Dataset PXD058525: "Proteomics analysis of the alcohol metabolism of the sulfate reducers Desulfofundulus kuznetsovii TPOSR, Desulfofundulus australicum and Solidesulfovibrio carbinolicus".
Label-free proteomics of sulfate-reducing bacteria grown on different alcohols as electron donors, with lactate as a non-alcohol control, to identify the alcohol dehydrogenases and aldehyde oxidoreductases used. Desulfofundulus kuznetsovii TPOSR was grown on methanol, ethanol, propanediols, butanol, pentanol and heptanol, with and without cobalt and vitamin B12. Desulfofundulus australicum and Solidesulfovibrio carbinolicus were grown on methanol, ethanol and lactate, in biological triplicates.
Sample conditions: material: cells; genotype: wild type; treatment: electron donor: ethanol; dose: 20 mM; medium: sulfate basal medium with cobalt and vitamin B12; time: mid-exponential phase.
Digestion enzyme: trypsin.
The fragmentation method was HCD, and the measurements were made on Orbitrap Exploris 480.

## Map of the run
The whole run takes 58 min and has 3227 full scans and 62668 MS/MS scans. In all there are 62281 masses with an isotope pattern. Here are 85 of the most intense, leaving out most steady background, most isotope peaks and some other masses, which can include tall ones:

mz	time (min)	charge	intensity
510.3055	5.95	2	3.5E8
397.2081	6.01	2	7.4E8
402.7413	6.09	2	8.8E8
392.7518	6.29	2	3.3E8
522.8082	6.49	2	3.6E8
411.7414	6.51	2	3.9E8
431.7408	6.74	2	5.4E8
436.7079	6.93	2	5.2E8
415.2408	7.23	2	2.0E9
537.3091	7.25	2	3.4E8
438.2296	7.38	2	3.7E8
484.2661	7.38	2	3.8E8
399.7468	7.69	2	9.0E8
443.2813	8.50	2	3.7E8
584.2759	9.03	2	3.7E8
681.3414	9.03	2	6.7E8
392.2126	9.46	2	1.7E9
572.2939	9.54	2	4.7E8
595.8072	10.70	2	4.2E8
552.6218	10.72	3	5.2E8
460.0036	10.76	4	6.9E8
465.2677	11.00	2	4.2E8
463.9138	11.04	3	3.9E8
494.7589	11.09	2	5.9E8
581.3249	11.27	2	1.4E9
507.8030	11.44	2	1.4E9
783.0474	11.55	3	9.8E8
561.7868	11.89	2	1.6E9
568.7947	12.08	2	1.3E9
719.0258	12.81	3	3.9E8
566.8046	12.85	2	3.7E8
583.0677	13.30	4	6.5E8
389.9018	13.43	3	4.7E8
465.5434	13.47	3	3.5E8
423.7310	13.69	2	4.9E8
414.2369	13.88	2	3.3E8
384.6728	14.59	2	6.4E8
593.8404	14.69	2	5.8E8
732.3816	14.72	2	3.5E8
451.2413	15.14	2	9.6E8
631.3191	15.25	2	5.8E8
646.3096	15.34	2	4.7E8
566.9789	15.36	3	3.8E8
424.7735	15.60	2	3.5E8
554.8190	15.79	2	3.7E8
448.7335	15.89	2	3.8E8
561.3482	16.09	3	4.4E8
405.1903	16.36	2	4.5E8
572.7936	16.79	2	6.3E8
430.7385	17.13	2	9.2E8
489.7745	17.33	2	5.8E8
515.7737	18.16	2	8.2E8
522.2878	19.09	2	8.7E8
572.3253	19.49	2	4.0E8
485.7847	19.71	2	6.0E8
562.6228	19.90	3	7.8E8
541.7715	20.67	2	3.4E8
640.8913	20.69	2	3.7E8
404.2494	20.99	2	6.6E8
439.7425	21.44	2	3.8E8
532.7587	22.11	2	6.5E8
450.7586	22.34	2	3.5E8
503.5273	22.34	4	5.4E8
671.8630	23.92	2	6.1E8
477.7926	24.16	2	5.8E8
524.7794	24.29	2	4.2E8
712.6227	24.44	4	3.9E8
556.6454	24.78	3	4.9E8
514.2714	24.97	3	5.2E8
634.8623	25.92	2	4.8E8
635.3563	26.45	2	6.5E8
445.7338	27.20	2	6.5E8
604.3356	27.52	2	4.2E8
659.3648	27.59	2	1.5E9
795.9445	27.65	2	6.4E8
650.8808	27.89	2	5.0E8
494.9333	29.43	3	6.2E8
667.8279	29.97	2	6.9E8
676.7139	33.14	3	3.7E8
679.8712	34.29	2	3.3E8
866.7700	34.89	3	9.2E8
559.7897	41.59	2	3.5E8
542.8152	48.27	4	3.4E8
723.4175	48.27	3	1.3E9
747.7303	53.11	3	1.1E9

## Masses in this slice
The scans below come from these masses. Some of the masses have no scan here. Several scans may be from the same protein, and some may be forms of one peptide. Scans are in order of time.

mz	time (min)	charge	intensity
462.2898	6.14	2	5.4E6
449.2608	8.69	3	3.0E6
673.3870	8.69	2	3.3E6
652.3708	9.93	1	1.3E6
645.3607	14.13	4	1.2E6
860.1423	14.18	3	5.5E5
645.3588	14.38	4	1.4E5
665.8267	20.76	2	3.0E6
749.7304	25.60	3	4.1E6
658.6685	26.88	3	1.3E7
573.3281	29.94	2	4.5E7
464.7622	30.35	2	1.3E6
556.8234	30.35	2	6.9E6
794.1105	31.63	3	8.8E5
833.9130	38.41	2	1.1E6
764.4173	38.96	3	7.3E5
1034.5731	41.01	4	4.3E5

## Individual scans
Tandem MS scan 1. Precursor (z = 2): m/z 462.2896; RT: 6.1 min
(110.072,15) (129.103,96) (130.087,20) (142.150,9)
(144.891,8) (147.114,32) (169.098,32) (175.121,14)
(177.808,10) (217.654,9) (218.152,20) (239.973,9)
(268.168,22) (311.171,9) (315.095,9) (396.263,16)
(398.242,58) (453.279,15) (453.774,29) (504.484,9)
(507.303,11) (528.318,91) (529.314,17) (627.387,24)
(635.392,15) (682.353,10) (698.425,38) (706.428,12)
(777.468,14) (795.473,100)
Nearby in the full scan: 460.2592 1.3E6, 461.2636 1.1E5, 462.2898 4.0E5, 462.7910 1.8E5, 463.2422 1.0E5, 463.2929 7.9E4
Putative peptide: KPAVPAAAAK, probability 99%
Labelled peaks:
  795.473 y9
  129.103 y1-H2O
  528.318 y6
  398.242 y9 2+
  698.425 y8
  169.098 int PA
  147.114 y1
  453.774 parent-NH3 2+
  627.387 y7
  268.168 int PAV
  218.152 y2
  130.087 y1-NH3
  396.263 b4
  635.392 b7
  777.468 b9
  706.428 b8
  311.171 int PAAA

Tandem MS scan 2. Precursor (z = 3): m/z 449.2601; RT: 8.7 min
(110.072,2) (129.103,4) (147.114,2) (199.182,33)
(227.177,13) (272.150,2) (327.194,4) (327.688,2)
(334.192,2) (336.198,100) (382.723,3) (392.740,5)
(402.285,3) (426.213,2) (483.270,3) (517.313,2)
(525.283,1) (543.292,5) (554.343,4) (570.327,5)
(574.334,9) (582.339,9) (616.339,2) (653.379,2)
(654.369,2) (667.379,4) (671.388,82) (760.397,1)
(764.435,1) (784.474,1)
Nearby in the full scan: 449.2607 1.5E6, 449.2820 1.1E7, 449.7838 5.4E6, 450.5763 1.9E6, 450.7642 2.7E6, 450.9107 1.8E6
Putative peptide: SARPAVPPPGTAPK, probability 90%
Labelled peaks:
  582.339 b6
  543.292 b12-NH3 2+
  570.327 y6
  554.343 a6
  129.103 y1-H2O
  667.379 y7
  483.270 b5
  382.723 y8 2+
  334.192 y7 2+
  147.114 y1
  764.435 y8

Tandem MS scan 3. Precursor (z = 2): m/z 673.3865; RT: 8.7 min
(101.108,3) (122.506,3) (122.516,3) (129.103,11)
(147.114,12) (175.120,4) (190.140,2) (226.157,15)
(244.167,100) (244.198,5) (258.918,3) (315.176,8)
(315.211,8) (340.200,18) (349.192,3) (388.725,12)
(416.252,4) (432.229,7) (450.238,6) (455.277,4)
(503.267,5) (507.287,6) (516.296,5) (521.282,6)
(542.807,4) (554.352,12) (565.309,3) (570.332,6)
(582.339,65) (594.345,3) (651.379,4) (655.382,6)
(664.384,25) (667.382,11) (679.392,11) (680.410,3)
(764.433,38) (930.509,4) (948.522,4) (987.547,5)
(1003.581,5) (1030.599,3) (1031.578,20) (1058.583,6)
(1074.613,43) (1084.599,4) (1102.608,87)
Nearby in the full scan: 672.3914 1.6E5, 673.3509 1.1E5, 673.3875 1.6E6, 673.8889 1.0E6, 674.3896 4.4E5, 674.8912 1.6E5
Same neutral mass as scan 2, at another charge and at about the same time. The peaks in common include scan 2's b6, y1, y6, y7 and y8.
Putative peptide: SARPAVPPPGTAPK, probability 99%
Labelled peaks:
  244.167 y2
  1102.608 b12
  582.339 b6
  1074.613 a12
  764.433 y8
  664.384 parent-H2O 2+
  1031.578 b11
  340.200 b7 2+
  226.157 y2-H2O
  388.725 b8 2+
  147.114 y1
  129.103 y1-H2O
  667.382 y7
  679.392 b7
  315.176 b3
  570.332 y6
  507.287 b11-H2O 2+
  450.238 int PPPGT
  516.296 y11 2+
  416.252 y4
  542.807 b12-H2O 2+
  1084.599 b12-H2O
  930.509 b10
  594.345 y12 2+
  101.108 Imm-K
  565.309 b6-NH3

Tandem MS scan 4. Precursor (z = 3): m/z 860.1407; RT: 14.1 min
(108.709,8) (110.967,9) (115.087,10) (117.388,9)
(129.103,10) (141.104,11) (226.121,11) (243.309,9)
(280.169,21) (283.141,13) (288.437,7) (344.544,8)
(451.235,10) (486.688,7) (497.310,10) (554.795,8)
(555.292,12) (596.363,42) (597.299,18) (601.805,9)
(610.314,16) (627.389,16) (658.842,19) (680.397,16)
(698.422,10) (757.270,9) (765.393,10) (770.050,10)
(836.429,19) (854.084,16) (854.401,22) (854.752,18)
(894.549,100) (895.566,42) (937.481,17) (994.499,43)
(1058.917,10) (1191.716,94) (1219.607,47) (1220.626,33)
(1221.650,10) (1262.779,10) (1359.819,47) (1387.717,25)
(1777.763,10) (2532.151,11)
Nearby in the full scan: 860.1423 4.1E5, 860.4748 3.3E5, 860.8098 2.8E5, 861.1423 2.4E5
Putative peptide: KPDANAPAATGPQPAPTVPVAPTGPKK, probability 90%
Labelled peaks:
  894.549 y9
  1191.716 y12
  1219.607 b13
  1359.819 y14
  994.499 b11
  596.363 y12 2+
  1387.717 b15
  658.842 b14 2+
  836.429 b9
  597.299 b6
  937.481 b10
  610.314 b13 2+
  680.397 y14 2+
  627.389 y6
  283.141 int NAP
  226.121 int PQ
  1262.779 y13
  765.393 b8
  129.103 y1-H2O
  698.422 y7
  497.310 y10 2+
  601.805 b13-NH3 2+

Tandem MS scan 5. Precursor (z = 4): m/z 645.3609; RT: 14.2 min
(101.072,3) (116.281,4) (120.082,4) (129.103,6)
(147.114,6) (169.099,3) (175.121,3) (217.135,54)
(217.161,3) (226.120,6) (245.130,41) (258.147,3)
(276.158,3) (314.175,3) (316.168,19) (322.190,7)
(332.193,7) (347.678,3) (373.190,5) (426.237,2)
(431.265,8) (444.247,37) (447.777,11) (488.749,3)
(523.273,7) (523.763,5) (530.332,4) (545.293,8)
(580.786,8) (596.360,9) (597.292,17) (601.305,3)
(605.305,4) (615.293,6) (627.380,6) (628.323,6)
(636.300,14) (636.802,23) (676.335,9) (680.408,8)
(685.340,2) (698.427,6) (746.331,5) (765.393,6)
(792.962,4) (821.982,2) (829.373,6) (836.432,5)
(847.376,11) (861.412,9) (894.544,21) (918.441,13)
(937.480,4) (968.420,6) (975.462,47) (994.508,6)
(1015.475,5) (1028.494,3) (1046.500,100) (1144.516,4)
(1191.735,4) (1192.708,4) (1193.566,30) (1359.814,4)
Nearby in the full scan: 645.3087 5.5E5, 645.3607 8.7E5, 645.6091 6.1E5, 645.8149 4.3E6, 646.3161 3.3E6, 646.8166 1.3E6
Same neutral mass as scan 4, in a different charge state and at about the same time. Shared peaks include that scan's b10, b11, y6, y7, y9, y12 2+, y14 and y14 2+.
Putative peptide: KPDANAPAATGPQPAPTVPVAPTGPKK, probability 99%
Labelled peaks:
  894.544 y9
  447.777 y9 2+
  596.360 y12 2+
  680.408 y14 2+
  765.393 b8
  147.114 y1
  129.103 y1-H2O
  994.508 b11
  698.427 y7
  627.380 y6
  836.432 b9
  1359.814 y14
  792.962 y16 2+
  937.480 b10
  530.332 y5
  101.072 Imm-Q
  488.749 b11-H2O 2+
  601.305 b13-H2O 2+
  347.678 b7 2+

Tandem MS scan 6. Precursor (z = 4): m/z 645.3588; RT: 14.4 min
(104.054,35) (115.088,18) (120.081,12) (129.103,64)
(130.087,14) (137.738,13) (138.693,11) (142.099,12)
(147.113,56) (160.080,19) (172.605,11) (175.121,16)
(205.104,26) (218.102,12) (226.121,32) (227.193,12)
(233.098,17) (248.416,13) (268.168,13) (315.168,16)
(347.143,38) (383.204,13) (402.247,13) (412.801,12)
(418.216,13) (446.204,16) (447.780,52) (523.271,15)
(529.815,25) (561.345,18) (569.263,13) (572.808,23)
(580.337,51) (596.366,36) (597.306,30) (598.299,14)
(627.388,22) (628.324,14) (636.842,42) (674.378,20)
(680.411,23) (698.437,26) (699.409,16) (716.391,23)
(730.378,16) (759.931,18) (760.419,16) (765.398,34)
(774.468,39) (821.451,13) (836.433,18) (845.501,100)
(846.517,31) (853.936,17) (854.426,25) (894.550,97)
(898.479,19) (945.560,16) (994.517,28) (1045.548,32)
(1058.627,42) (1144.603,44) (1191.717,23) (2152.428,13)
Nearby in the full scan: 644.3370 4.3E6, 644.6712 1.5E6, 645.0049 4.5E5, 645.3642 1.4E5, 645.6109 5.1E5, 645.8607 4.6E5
Same neutral mass as scan 4, in a different charge state and at about the same time. Recurring here: that scan's b8, b9, b11, y6, y9, y12, y12 2+ and y14 2+.
Putative peptide: KPDANAPAATGPQPAPTVPVAPTGPKK, probability 90%
Labelled peaks:
  894.550 y9
  129.103 y1-H2O
  147.113 y1
  447.780 y9 2+
  596.366 y12 2+
  765.398 b8
  597.306 b6
  994.517 b11
  1191.717 y12
  680.411 y14 2+
  627.388 y6
  836.433 b9
  130.087 y1-NH3
  268.168 int PVA
  383.204 b8 2+

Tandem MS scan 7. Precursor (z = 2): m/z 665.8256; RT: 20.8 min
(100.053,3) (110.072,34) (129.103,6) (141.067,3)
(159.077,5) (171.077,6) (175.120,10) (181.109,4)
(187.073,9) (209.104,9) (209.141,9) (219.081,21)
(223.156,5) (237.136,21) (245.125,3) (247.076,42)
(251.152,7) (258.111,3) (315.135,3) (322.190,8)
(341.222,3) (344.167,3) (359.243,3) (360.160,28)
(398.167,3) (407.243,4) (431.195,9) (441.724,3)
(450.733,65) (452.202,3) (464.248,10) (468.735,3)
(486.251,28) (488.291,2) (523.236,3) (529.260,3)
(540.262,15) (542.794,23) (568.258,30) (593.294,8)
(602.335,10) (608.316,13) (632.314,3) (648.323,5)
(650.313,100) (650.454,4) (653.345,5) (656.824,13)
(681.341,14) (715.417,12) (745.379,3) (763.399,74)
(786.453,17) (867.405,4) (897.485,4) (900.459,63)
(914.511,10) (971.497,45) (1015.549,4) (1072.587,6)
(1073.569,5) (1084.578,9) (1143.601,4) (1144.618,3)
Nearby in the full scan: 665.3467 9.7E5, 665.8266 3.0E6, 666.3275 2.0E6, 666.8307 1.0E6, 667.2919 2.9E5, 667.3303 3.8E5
Putative peptide: DMLAHLGETTSR, probability 90%
Labelled peaks:
  650.313 y6
  763.399 y7
  450.733 y8 2+
  900.459 y8
  971.497 y9
  247.076 b2
  110.072 Imm-H
  568.258 b5
  360.160 b3
  486.251 y9 2+
  542.794 y10 2+
  219.081 a2
  540.262 a5
  681.341 b6
  608.316 y11 2+
  656.824 parent-H2O 2+
  175.120 y1
  464.248 y4
  209.104 int AH
  431.195 b4
  1084.578 y10
  187.073 int GE
  593.294 y5
  322.190 int LAH
  251.152 int HL
  223.156 int HL-CO
  653.345 a6
  159.077 int GE-CO
  867.405 b8
  181.109 int AH-CO
  441.724 y8-H2O 2+
  245.125 y2-NH3

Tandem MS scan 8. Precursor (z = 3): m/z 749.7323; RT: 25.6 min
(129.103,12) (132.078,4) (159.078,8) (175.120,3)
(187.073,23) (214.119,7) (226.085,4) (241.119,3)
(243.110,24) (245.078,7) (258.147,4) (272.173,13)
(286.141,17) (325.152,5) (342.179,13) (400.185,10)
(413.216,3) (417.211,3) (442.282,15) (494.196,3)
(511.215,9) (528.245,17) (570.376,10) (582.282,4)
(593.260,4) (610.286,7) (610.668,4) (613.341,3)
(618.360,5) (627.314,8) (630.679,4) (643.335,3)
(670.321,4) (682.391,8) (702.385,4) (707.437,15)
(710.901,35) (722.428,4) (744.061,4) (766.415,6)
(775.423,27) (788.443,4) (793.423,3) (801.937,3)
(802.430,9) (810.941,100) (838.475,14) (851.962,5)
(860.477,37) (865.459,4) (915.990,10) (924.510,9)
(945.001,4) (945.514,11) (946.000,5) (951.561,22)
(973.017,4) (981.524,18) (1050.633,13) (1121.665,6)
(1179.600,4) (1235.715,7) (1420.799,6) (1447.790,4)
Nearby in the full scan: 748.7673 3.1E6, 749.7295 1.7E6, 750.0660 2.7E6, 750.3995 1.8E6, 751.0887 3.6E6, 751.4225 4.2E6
Putative peptide: DAVNQVAEGGANAVLMHKGLPR, probability 99%
Labelled peaks:
  810.941 y16 2+
  860.477 y17 2+
  710.901 y14 2+
  775.423 y15 2+
  243.110 int NQ
  187.073 b2
  951.561 y8
  981.524 y19 2+
  528.245 b5
  286.141 b3
  442.282 y4
  707.437 y6
  838.475 y7
  1050.633 y9
  342.179 int VNQ
  272.173 y2
  915.990 y18-NH3 2+
  400.185 b4
  570.376 y5
  511.215 b5-NH3
  924.510 y18 2+
  802.430 y16-NH3 2+
  682.391 y13 2+
  627.314 b6
  159.078 a2
  214.119 int VN
  610.286 b6-NH3
  1235.715 y11
  766.415 y15-H2O 2+
  1121.665 y10
  1420.799 y14
  618.360 y11 2+
  851.962 y17-NH3 2+
  973.017 y19-NH3 2+
  702.385 y14-NH3 2+
  744.061 parent-NH3 3+
  258.147 a3
  413.216 int AVNQ
  175.120 y1
  801.937 y16-H2O 2+

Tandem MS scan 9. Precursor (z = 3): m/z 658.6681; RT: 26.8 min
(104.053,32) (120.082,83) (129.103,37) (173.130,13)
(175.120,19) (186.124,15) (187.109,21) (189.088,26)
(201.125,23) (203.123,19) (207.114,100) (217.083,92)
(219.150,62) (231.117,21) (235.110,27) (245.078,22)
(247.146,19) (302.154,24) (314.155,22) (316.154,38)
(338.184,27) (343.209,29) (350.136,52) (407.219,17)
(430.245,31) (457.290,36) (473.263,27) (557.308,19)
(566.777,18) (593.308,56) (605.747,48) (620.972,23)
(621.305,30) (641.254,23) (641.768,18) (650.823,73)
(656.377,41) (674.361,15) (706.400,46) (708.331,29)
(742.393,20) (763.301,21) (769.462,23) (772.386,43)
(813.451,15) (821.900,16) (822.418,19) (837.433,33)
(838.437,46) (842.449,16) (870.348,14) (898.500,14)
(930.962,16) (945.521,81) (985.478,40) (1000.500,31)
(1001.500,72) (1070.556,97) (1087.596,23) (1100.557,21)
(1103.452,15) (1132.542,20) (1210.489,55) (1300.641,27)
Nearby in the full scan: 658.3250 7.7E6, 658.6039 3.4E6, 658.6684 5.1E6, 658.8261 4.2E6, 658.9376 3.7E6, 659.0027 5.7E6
Putative peptide: LSMVKDPAFGDAFKEYR, probability 99%
Labelled peaks:
  120.082 Imm-F
  650.823 y11 2+
  772.386 y13 2+
  985.478 y8
  104.053 Imm-M
  621.305 y16 3+ M+1
  708.331 y12 2+
  1300.641 y11
  338.184 y2
  620.972 y16 3+
  201.125 b2
  314.155 b3-H2O
  1132.542 y9
  742.393 y5
  175.120 y1
  566.777 y9 2+
  407.219 y6 2+
  930.962 y16 2+
  842.449 b8
  674.361 b6
  173.130 a2
Apparently also in the isolation window: SEVYMLYSPAR (2+, m/z 658.32): b2 217.083, b3 316.154, y3 343.209, y4 430.245, y5 593.308, y7 837.433, y8 1000.500

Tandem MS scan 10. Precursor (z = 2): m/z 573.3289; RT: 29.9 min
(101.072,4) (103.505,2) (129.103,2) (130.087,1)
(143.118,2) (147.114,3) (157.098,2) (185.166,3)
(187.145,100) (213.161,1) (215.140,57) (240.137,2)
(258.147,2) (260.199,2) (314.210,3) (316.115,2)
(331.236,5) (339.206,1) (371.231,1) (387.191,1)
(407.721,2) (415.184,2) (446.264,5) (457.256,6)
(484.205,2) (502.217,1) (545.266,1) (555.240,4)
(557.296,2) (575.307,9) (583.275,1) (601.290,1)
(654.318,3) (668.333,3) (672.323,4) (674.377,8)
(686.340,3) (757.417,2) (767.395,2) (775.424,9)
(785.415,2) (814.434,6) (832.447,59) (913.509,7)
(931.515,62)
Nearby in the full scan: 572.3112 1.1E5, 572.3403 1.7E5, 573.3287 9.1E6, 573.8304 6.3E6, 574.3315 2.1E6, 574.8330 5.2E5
Putative peptide: TLVGTVEDAIK, probability 99%
Labelled peaks:
  187.145 a2
  931.515 y9
  832.447 y8
  215.140 b2
  775.424 y7
  575.307 y5
  674.377 y6
  913.509 y9-H2O
  457.256 y9-H2O 2+
  814.434 y8-H2O
  446.264 y4
  331.236 y3
  314.210 b3
  147.114 y1
  185.166 int LV-CO
  407.721 y8-H2O 2+
  129.103 y1-H2O
  258.147 int VGT
  316.115 int EDA
  240.137 int VGT-H2O
  415.184 int VEDA
  557.296 y5-H2O
  260.199 y2
  157.098 int VG
  757.417 y7-H2O
  130.087 y1-NH3
  387.191 int GTVE
  213.161 int LV
  371.231 b4

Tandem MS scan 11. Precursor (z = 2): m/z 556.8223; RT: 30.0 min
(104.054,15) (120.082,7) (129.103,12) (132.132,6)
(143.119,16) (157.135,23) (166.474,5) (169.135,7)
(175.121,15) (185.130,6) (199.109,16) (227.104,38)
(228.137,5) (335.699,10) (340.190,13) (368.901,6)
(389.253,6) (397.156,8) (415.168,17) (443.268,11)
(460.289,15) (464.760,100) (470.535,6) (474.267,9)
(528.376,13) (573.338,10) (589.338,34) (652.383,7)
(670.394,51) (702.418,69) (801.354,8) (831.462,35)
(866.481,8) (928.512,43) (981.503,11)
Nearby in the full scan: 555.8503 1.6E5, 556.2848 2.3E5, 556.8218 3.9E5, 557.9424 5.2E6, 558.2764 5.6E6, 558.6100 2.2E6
Putative peptide: ALPELEALTR, probability 99%
Labelled peaks:
  464.760 y8 2+
  702.418 y6
  928.512 y8
  227.104 int PE
  831.462 y7
  589.338 y5
  157.135 a2
  199.109 int PE-CO
  175.121 y1
  460.289 y4
  340.190 int LPE
  443.268 y4-NH3
  389.253 y3
  185.130 b2

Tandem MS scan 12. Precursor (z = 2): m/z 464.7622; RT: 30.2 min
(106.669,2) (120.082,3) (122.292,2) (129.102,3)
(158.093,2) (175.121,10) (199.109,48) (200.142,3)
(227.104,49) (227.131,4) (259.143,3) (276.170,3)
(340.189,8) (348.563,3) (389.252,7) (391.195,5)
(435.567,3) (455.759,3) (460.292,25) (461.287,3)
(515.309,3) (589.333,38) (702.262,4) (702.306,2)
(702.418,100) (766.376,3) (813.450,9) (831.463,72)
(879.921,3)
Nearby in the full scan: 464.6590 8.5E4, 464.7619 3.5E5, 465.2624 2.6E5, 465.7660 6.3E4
Relative to scan 11, this peptide measures about 184.12 Da lighter. The two peak together, so the shorter may have broken off the longer in the ion source. Recurring here: scan 11's y1, y3, y4, y5, y6 and y7.
Putative peptide: PELEALTR, probability 99%
Labelled peaks:
  702.418 y6
  831.463 y7
  227.104 b2
  199.109 a2
  589.333 y5
  460.292 y4
  175.121 y1
  813.450 y7-H2O
  340.189 b3
  389.252 y3
  259.143 y2-NH3
  455.759 parent-H2O 2+
  276.170 y2
  158.093 y1-NH3

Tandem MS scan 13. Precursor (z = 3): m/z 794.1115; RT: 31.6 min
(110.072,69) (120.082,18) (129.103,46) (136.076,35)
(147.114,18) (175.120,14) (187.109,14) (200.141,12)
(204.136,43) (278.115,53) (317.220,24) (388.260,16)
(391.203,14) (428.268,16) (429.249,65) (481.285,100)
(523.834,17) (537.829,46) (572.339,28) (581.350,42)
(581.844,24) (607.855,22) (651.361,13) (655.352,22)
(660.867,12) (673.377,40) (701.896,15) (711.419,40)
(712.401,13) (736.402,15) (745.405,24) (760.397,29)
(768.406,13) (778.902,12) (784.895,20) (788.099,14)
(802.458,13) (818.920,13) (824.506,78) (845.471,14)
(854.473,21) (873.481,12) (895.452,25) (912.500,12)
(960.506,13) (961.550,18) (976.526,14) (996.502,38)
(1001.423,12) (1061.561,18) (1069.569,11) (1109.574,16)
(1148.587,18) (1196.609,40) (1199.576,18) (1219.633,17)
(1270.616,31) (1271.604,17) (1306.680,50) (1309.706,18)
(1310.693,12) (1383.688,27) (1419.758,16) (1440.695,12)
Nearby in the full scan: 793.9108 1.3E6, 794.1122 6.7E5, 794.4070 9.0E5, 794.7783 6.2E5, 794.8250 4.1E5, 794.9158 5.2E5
Putative peptide: GRDVGLIIHLSASTSLSPFPNAK, probability 99%
Labelled peaks:
  481.285 b9 2+
  824.506 b8
  110.072 Imm-H
  429.249 y4
  1306.680 y13
  129.103 y1-H2O
  537.829 b10 2+
  581.350 b11 2+
  673.377 y6
  711.419 b7
  760.397 y7
  572.339 b11-H2O 2+
  745.405 b15-H2O 2+
  607.855 b12-H2O 2+
  854.473 b17 2+
  147.114 y1
  961.550 b9
  120.082 Imm-F
  1061.561 y10
  1148.587 y11
  1219.633 y12
  1419.758 y14
  701.896 b14-H2O 2+
  788.099 parent-H2O 3+
  845.471 b17-H2O 2+
  976.526 b19 2+
  651.361 b13-H2O 2+
  960.506 y9
  802.458 b16-NH3 2+
  873.481 y8
  200.141 y2-H2O
  778.902 y15 2+

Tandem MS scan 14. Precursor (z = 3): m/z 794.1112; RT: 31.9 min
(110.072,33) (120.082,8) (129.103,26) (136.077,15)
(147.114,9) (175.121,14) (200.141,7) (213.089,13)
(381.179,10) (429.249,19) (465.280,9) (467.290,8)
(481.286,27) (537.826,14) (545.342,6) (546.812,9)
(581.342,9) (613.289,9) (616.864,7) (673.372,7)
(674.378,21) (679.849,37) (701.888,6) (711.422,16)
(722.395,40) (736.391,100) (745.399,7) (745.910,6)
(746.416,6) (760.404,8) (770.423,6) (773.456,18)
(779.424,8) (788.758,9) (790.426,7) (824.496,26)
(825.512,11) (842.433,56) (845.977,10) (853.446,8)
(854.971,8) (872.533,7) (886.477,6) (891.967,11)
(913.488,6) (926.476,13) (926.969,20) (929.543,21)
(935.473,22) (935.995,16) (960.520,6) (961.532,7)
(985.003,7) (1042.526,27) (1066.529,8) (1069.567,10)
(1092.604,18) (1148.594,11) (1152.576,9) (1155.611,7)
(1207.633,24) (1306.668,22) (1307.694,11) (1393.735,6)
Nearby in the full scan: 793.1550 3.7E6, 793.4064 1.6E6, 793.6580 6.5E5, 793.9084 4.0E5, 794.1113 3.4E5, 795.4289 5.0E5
The same precursor as scan 13 and at about the same time. Recurring here: that scan's b11 2+, y1, y4, y6, y7, y9, y11 and y13.
Putative peptide: GRDVGLIIHLSASTSLSPFPNAK, probability 99%
Labelled peaks:
  110.072 Imm-H
  481.286 b9 2+
  129.103 y1-H2O
  824.496 b8
  1306.668 y13
  429.249 y4
  711.422 b7
  537.826 b10 2+
  1148.594 y11
  845.977 b17-NH3 2+
  147.114 y1
  581.342 b11 2+
  760.404 y7
  120.082 Imm-F
  616.864 b12 2+
  673.372 y6
  200.141 y2-H2O
  746.416 b15-NH3 2+ M+1
  960.520 y9
  745.910 b15-NH3 2+
  701.888 b14-H2O 2+
Apparently also in the isolation window: TRDERPLAAGYAGIPDVSVDYGVVEKLER (4+, m/z 794.67): y1 175.121, y4 545.342, y6 773.456, y8 929.543, y10 1207.633, y12 1393.735

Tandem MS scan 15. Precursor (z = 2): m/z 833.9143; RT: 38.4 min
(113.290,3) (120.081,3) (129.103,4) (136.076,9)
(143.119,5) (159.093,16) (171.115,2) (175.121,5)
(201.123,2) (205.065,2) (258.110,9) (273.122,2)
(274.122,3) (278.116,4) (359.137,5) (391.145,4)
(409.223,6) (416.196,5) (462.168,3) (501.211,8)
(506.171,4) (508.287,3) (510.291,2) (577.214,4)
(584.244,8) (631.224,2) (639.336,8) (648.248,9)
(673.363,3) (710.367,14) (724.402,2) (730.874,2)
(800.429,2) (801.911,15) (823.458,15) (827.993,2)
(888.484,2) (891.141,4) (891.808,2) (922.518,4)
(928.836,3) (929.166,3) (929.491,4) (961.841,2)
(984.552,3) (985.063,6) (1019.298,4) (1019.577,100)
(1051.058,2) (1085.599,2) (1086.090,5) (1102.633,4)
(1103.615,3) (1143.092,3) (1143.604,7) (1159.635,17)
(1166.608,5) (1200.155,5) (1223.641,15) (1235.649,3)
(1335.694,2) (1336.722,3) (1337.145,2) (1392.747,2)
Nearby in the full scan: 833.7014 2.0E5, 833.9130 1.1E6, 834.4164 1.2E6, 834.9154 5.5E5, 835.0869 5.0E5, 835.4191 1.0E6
Putative peptide: AADWGM[+15.9949]PVLAMVYAR, probability 99%
Labelled peaks:
  1019.577 y9
  1159.635 y11-CH4SO
  159.093 Imm-W
  801.911 parent-CH4SO 2+
  1223.641 y11
  823.458 y7
  710.367 y6
  258.110 b3
  648.248 b6
  136.076 Imm-Y
  639.336 y5
  501.211 b5
  409.223 y3
  359.137 int DWG
  1166.608 y10
  175.121 y1
  391.145 int WGM[+15.9949]
  922.518 y8
  506.171 int DWGM[+15.9949]
  508.287 y4
  510.291 y9 2+
  205.065 int GM[+15.9949]

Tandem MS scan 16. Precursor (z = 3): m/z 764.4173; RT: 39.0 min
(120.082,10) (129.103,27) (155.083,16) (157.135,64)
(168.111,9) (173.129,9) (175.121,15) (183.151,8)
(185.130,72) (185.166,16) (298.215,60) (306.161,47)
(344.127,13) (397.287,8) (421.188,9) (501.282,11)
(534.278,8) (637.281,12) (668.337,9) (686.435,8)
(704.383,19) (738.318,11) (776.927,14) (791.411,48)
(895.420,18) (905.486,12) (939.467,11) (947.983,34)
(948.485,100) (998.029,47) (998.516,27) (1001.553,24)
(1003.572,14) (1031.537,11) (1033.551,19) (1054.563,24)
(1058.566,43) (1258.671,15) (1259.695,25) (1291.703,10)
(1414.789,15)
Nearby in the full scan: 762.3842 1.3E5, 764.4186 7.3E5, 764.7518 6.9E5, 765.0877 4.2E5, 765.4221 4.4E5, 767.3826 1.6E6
Putative peptide: AIIVPMDHGVTVGPISGLIDMR, probability 99%
Labelled peaks:
  185.130 b2
  157.135 a2
  298.215 b3
  791.411 y7
  306.161 y2
  1058.566 y10
  947.983 y18 2+
  1001.553 y9
  1033.551 b10
  704.383 y6
  155.083 int GP
  1414.789 y14
  175.121 y1
  1258.671 y12
  637.281 int PMDHGV
  939.467 y18-NH3 2+
  501.282 y9 2+
  421.188 y3
  397.287 b4
  534.278 y4

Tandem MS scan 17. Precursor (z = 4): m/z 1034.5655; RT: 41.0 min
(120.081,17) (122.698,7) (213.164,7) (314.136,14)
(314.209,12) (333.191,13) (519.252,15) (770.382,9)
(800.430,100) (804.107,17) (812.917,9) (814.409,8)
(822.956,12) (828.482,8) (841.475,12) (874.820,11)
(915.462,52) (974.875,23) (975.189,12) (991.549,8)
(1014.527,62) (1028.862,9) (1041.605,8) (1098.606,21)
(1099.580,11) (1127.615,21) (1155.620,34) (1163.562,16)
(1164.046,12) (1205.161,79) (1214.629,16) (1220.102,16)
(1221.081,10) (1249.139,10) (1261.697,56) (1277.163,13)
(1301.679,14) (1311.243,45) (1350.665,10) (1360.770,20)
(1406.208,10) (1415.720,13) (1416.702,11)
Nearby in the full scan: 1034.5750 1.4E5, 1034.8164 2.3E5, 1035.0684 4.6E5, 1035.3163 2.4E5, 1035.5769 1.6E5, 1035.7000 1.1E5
Putative peptide: SLIIMNRPSLDKFQPQLVDGGVLVVNSSLVDPALADASR, probability 90%
Labelled peaks:
  800.430 y8
  1205.161 b22 2+
  1014.527 y10
  1261.697 b23 2+
  915.462 y9
  1311.243 b24 2+
  1155.620 b21 2+
  1098.606 b19 2+
  1127.615 y11
  1360.770 b25 2+
  120.081 Imm-F
  1214.629 y12
  519.252 y5
  1301.679 y13
  1415.720 y14
  333.191 y3
  314.209 b3
  841.475 b23 3+
  828.482 b7
  991.549 b17 2+

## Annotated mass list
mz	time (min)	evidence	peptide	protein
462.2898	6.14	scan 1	KPAVPAAAAK	Uncharacterized protein (A0A4P6HIP5)
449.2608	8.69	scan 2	SARPAVPPPGTAPK	Uncharacterized protein (A0A4P6HIP5)
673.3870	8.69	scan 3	SARPAVPPPGTAPK	Uncharacterized protein (A0A4P6HIP5)
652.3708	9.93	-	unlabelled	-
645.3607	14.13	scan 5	KPDANAPAATGPQPAPTVPVAPTGPKK	Uncharacterized protein (A0A4P6HIP5)
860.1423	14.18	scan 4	KPDANAPAATGPQPAPTVPVAPTGPKK	Uncharacterized protein (A0A4P6HIP5)
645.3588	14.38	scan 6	KPDANAPAATGPQPAPTVPVAPTGPKK	Uncharacterized protein (A0A4P6HIP5)
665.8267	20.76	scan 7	DMLAHLGETTSR	2-amino-3,7-dideoxy-D-threo-hept-6-ulosonate synthase (A0A4P6HNZ3)
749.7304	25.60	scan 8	DAVNQVAEGGANAVLMHKGLPR	2-amino-3,7-dideoxy-D-threo-hept-6-ulosonate synthase (A0A4P6HNZ3)
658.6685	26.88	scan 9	LSMVKDPAFGDAFKEYR	Uncharacterized protein (A0A4P6HIP5)
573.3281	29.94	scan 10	TLVGTVEDAIK	2-amino-3,7-dideoxy-D-threo-hept-6-ulosonate synthase (A0A4P6HNZ3)
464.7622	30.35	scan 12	PELEALTR	Uncharacterized protein (A0A4P6HIP5)
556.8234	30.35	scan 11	ALPELEALTR	Uncharacterized protein (A0A4P6HIP5)
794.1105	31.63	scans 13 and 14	GRDVGLIIHLSASTSLSPFPNAK	2-amino-3,7-dideoxy-D-threo-hept-6-ulosonate synthase (A0A4P6HNZ3)
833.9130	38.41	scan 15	AADWGM[+15.9949]PVLAMVYAR	2-amino-3,7-dideoxy-D-threo-hept-6-ulosonate synthase (A0A4P6HNZ3)
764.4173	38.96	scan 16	AIIVPMDHGVTVGPISGLIDMR	2-amino-3,7-dideoxy-D-threo-hept-6-ulosonate synthase (A0A4P6HNZ3)
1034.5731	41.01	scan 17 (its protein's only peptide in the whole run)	SLIIMNRPSLDKFQPQLVDGGVLVVNSSLVDPALADASR	2-oxoacid:ferredoxin oxidoreductase subunit gamma (A0A4P6I4B2) (rests on one peptide)

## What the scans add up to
- Scans 1, 2, 3, 4, 5, 6, 9, 11 and 12: 6 peptides of Uncharacterized protein (C3Y92_03060, A0A4P6HIP5, Solidesulfovibrio carbinolicus). These scans cover residues 57-66, 165-181 and 190-240 of its 260 residues.
- Scans 7, 8, 10, 13, 14, 15 and 16: 6 peptides of 2-amino-3,7-dideoxy-D-threo-hept-6-ulosonate synthase (C3Y92_17720, A0A4P6HNZ3, Solidesulfovibrio carbinolicus). These scans cover residues 20-63, 70-103 and 122-148 of its 265 residues.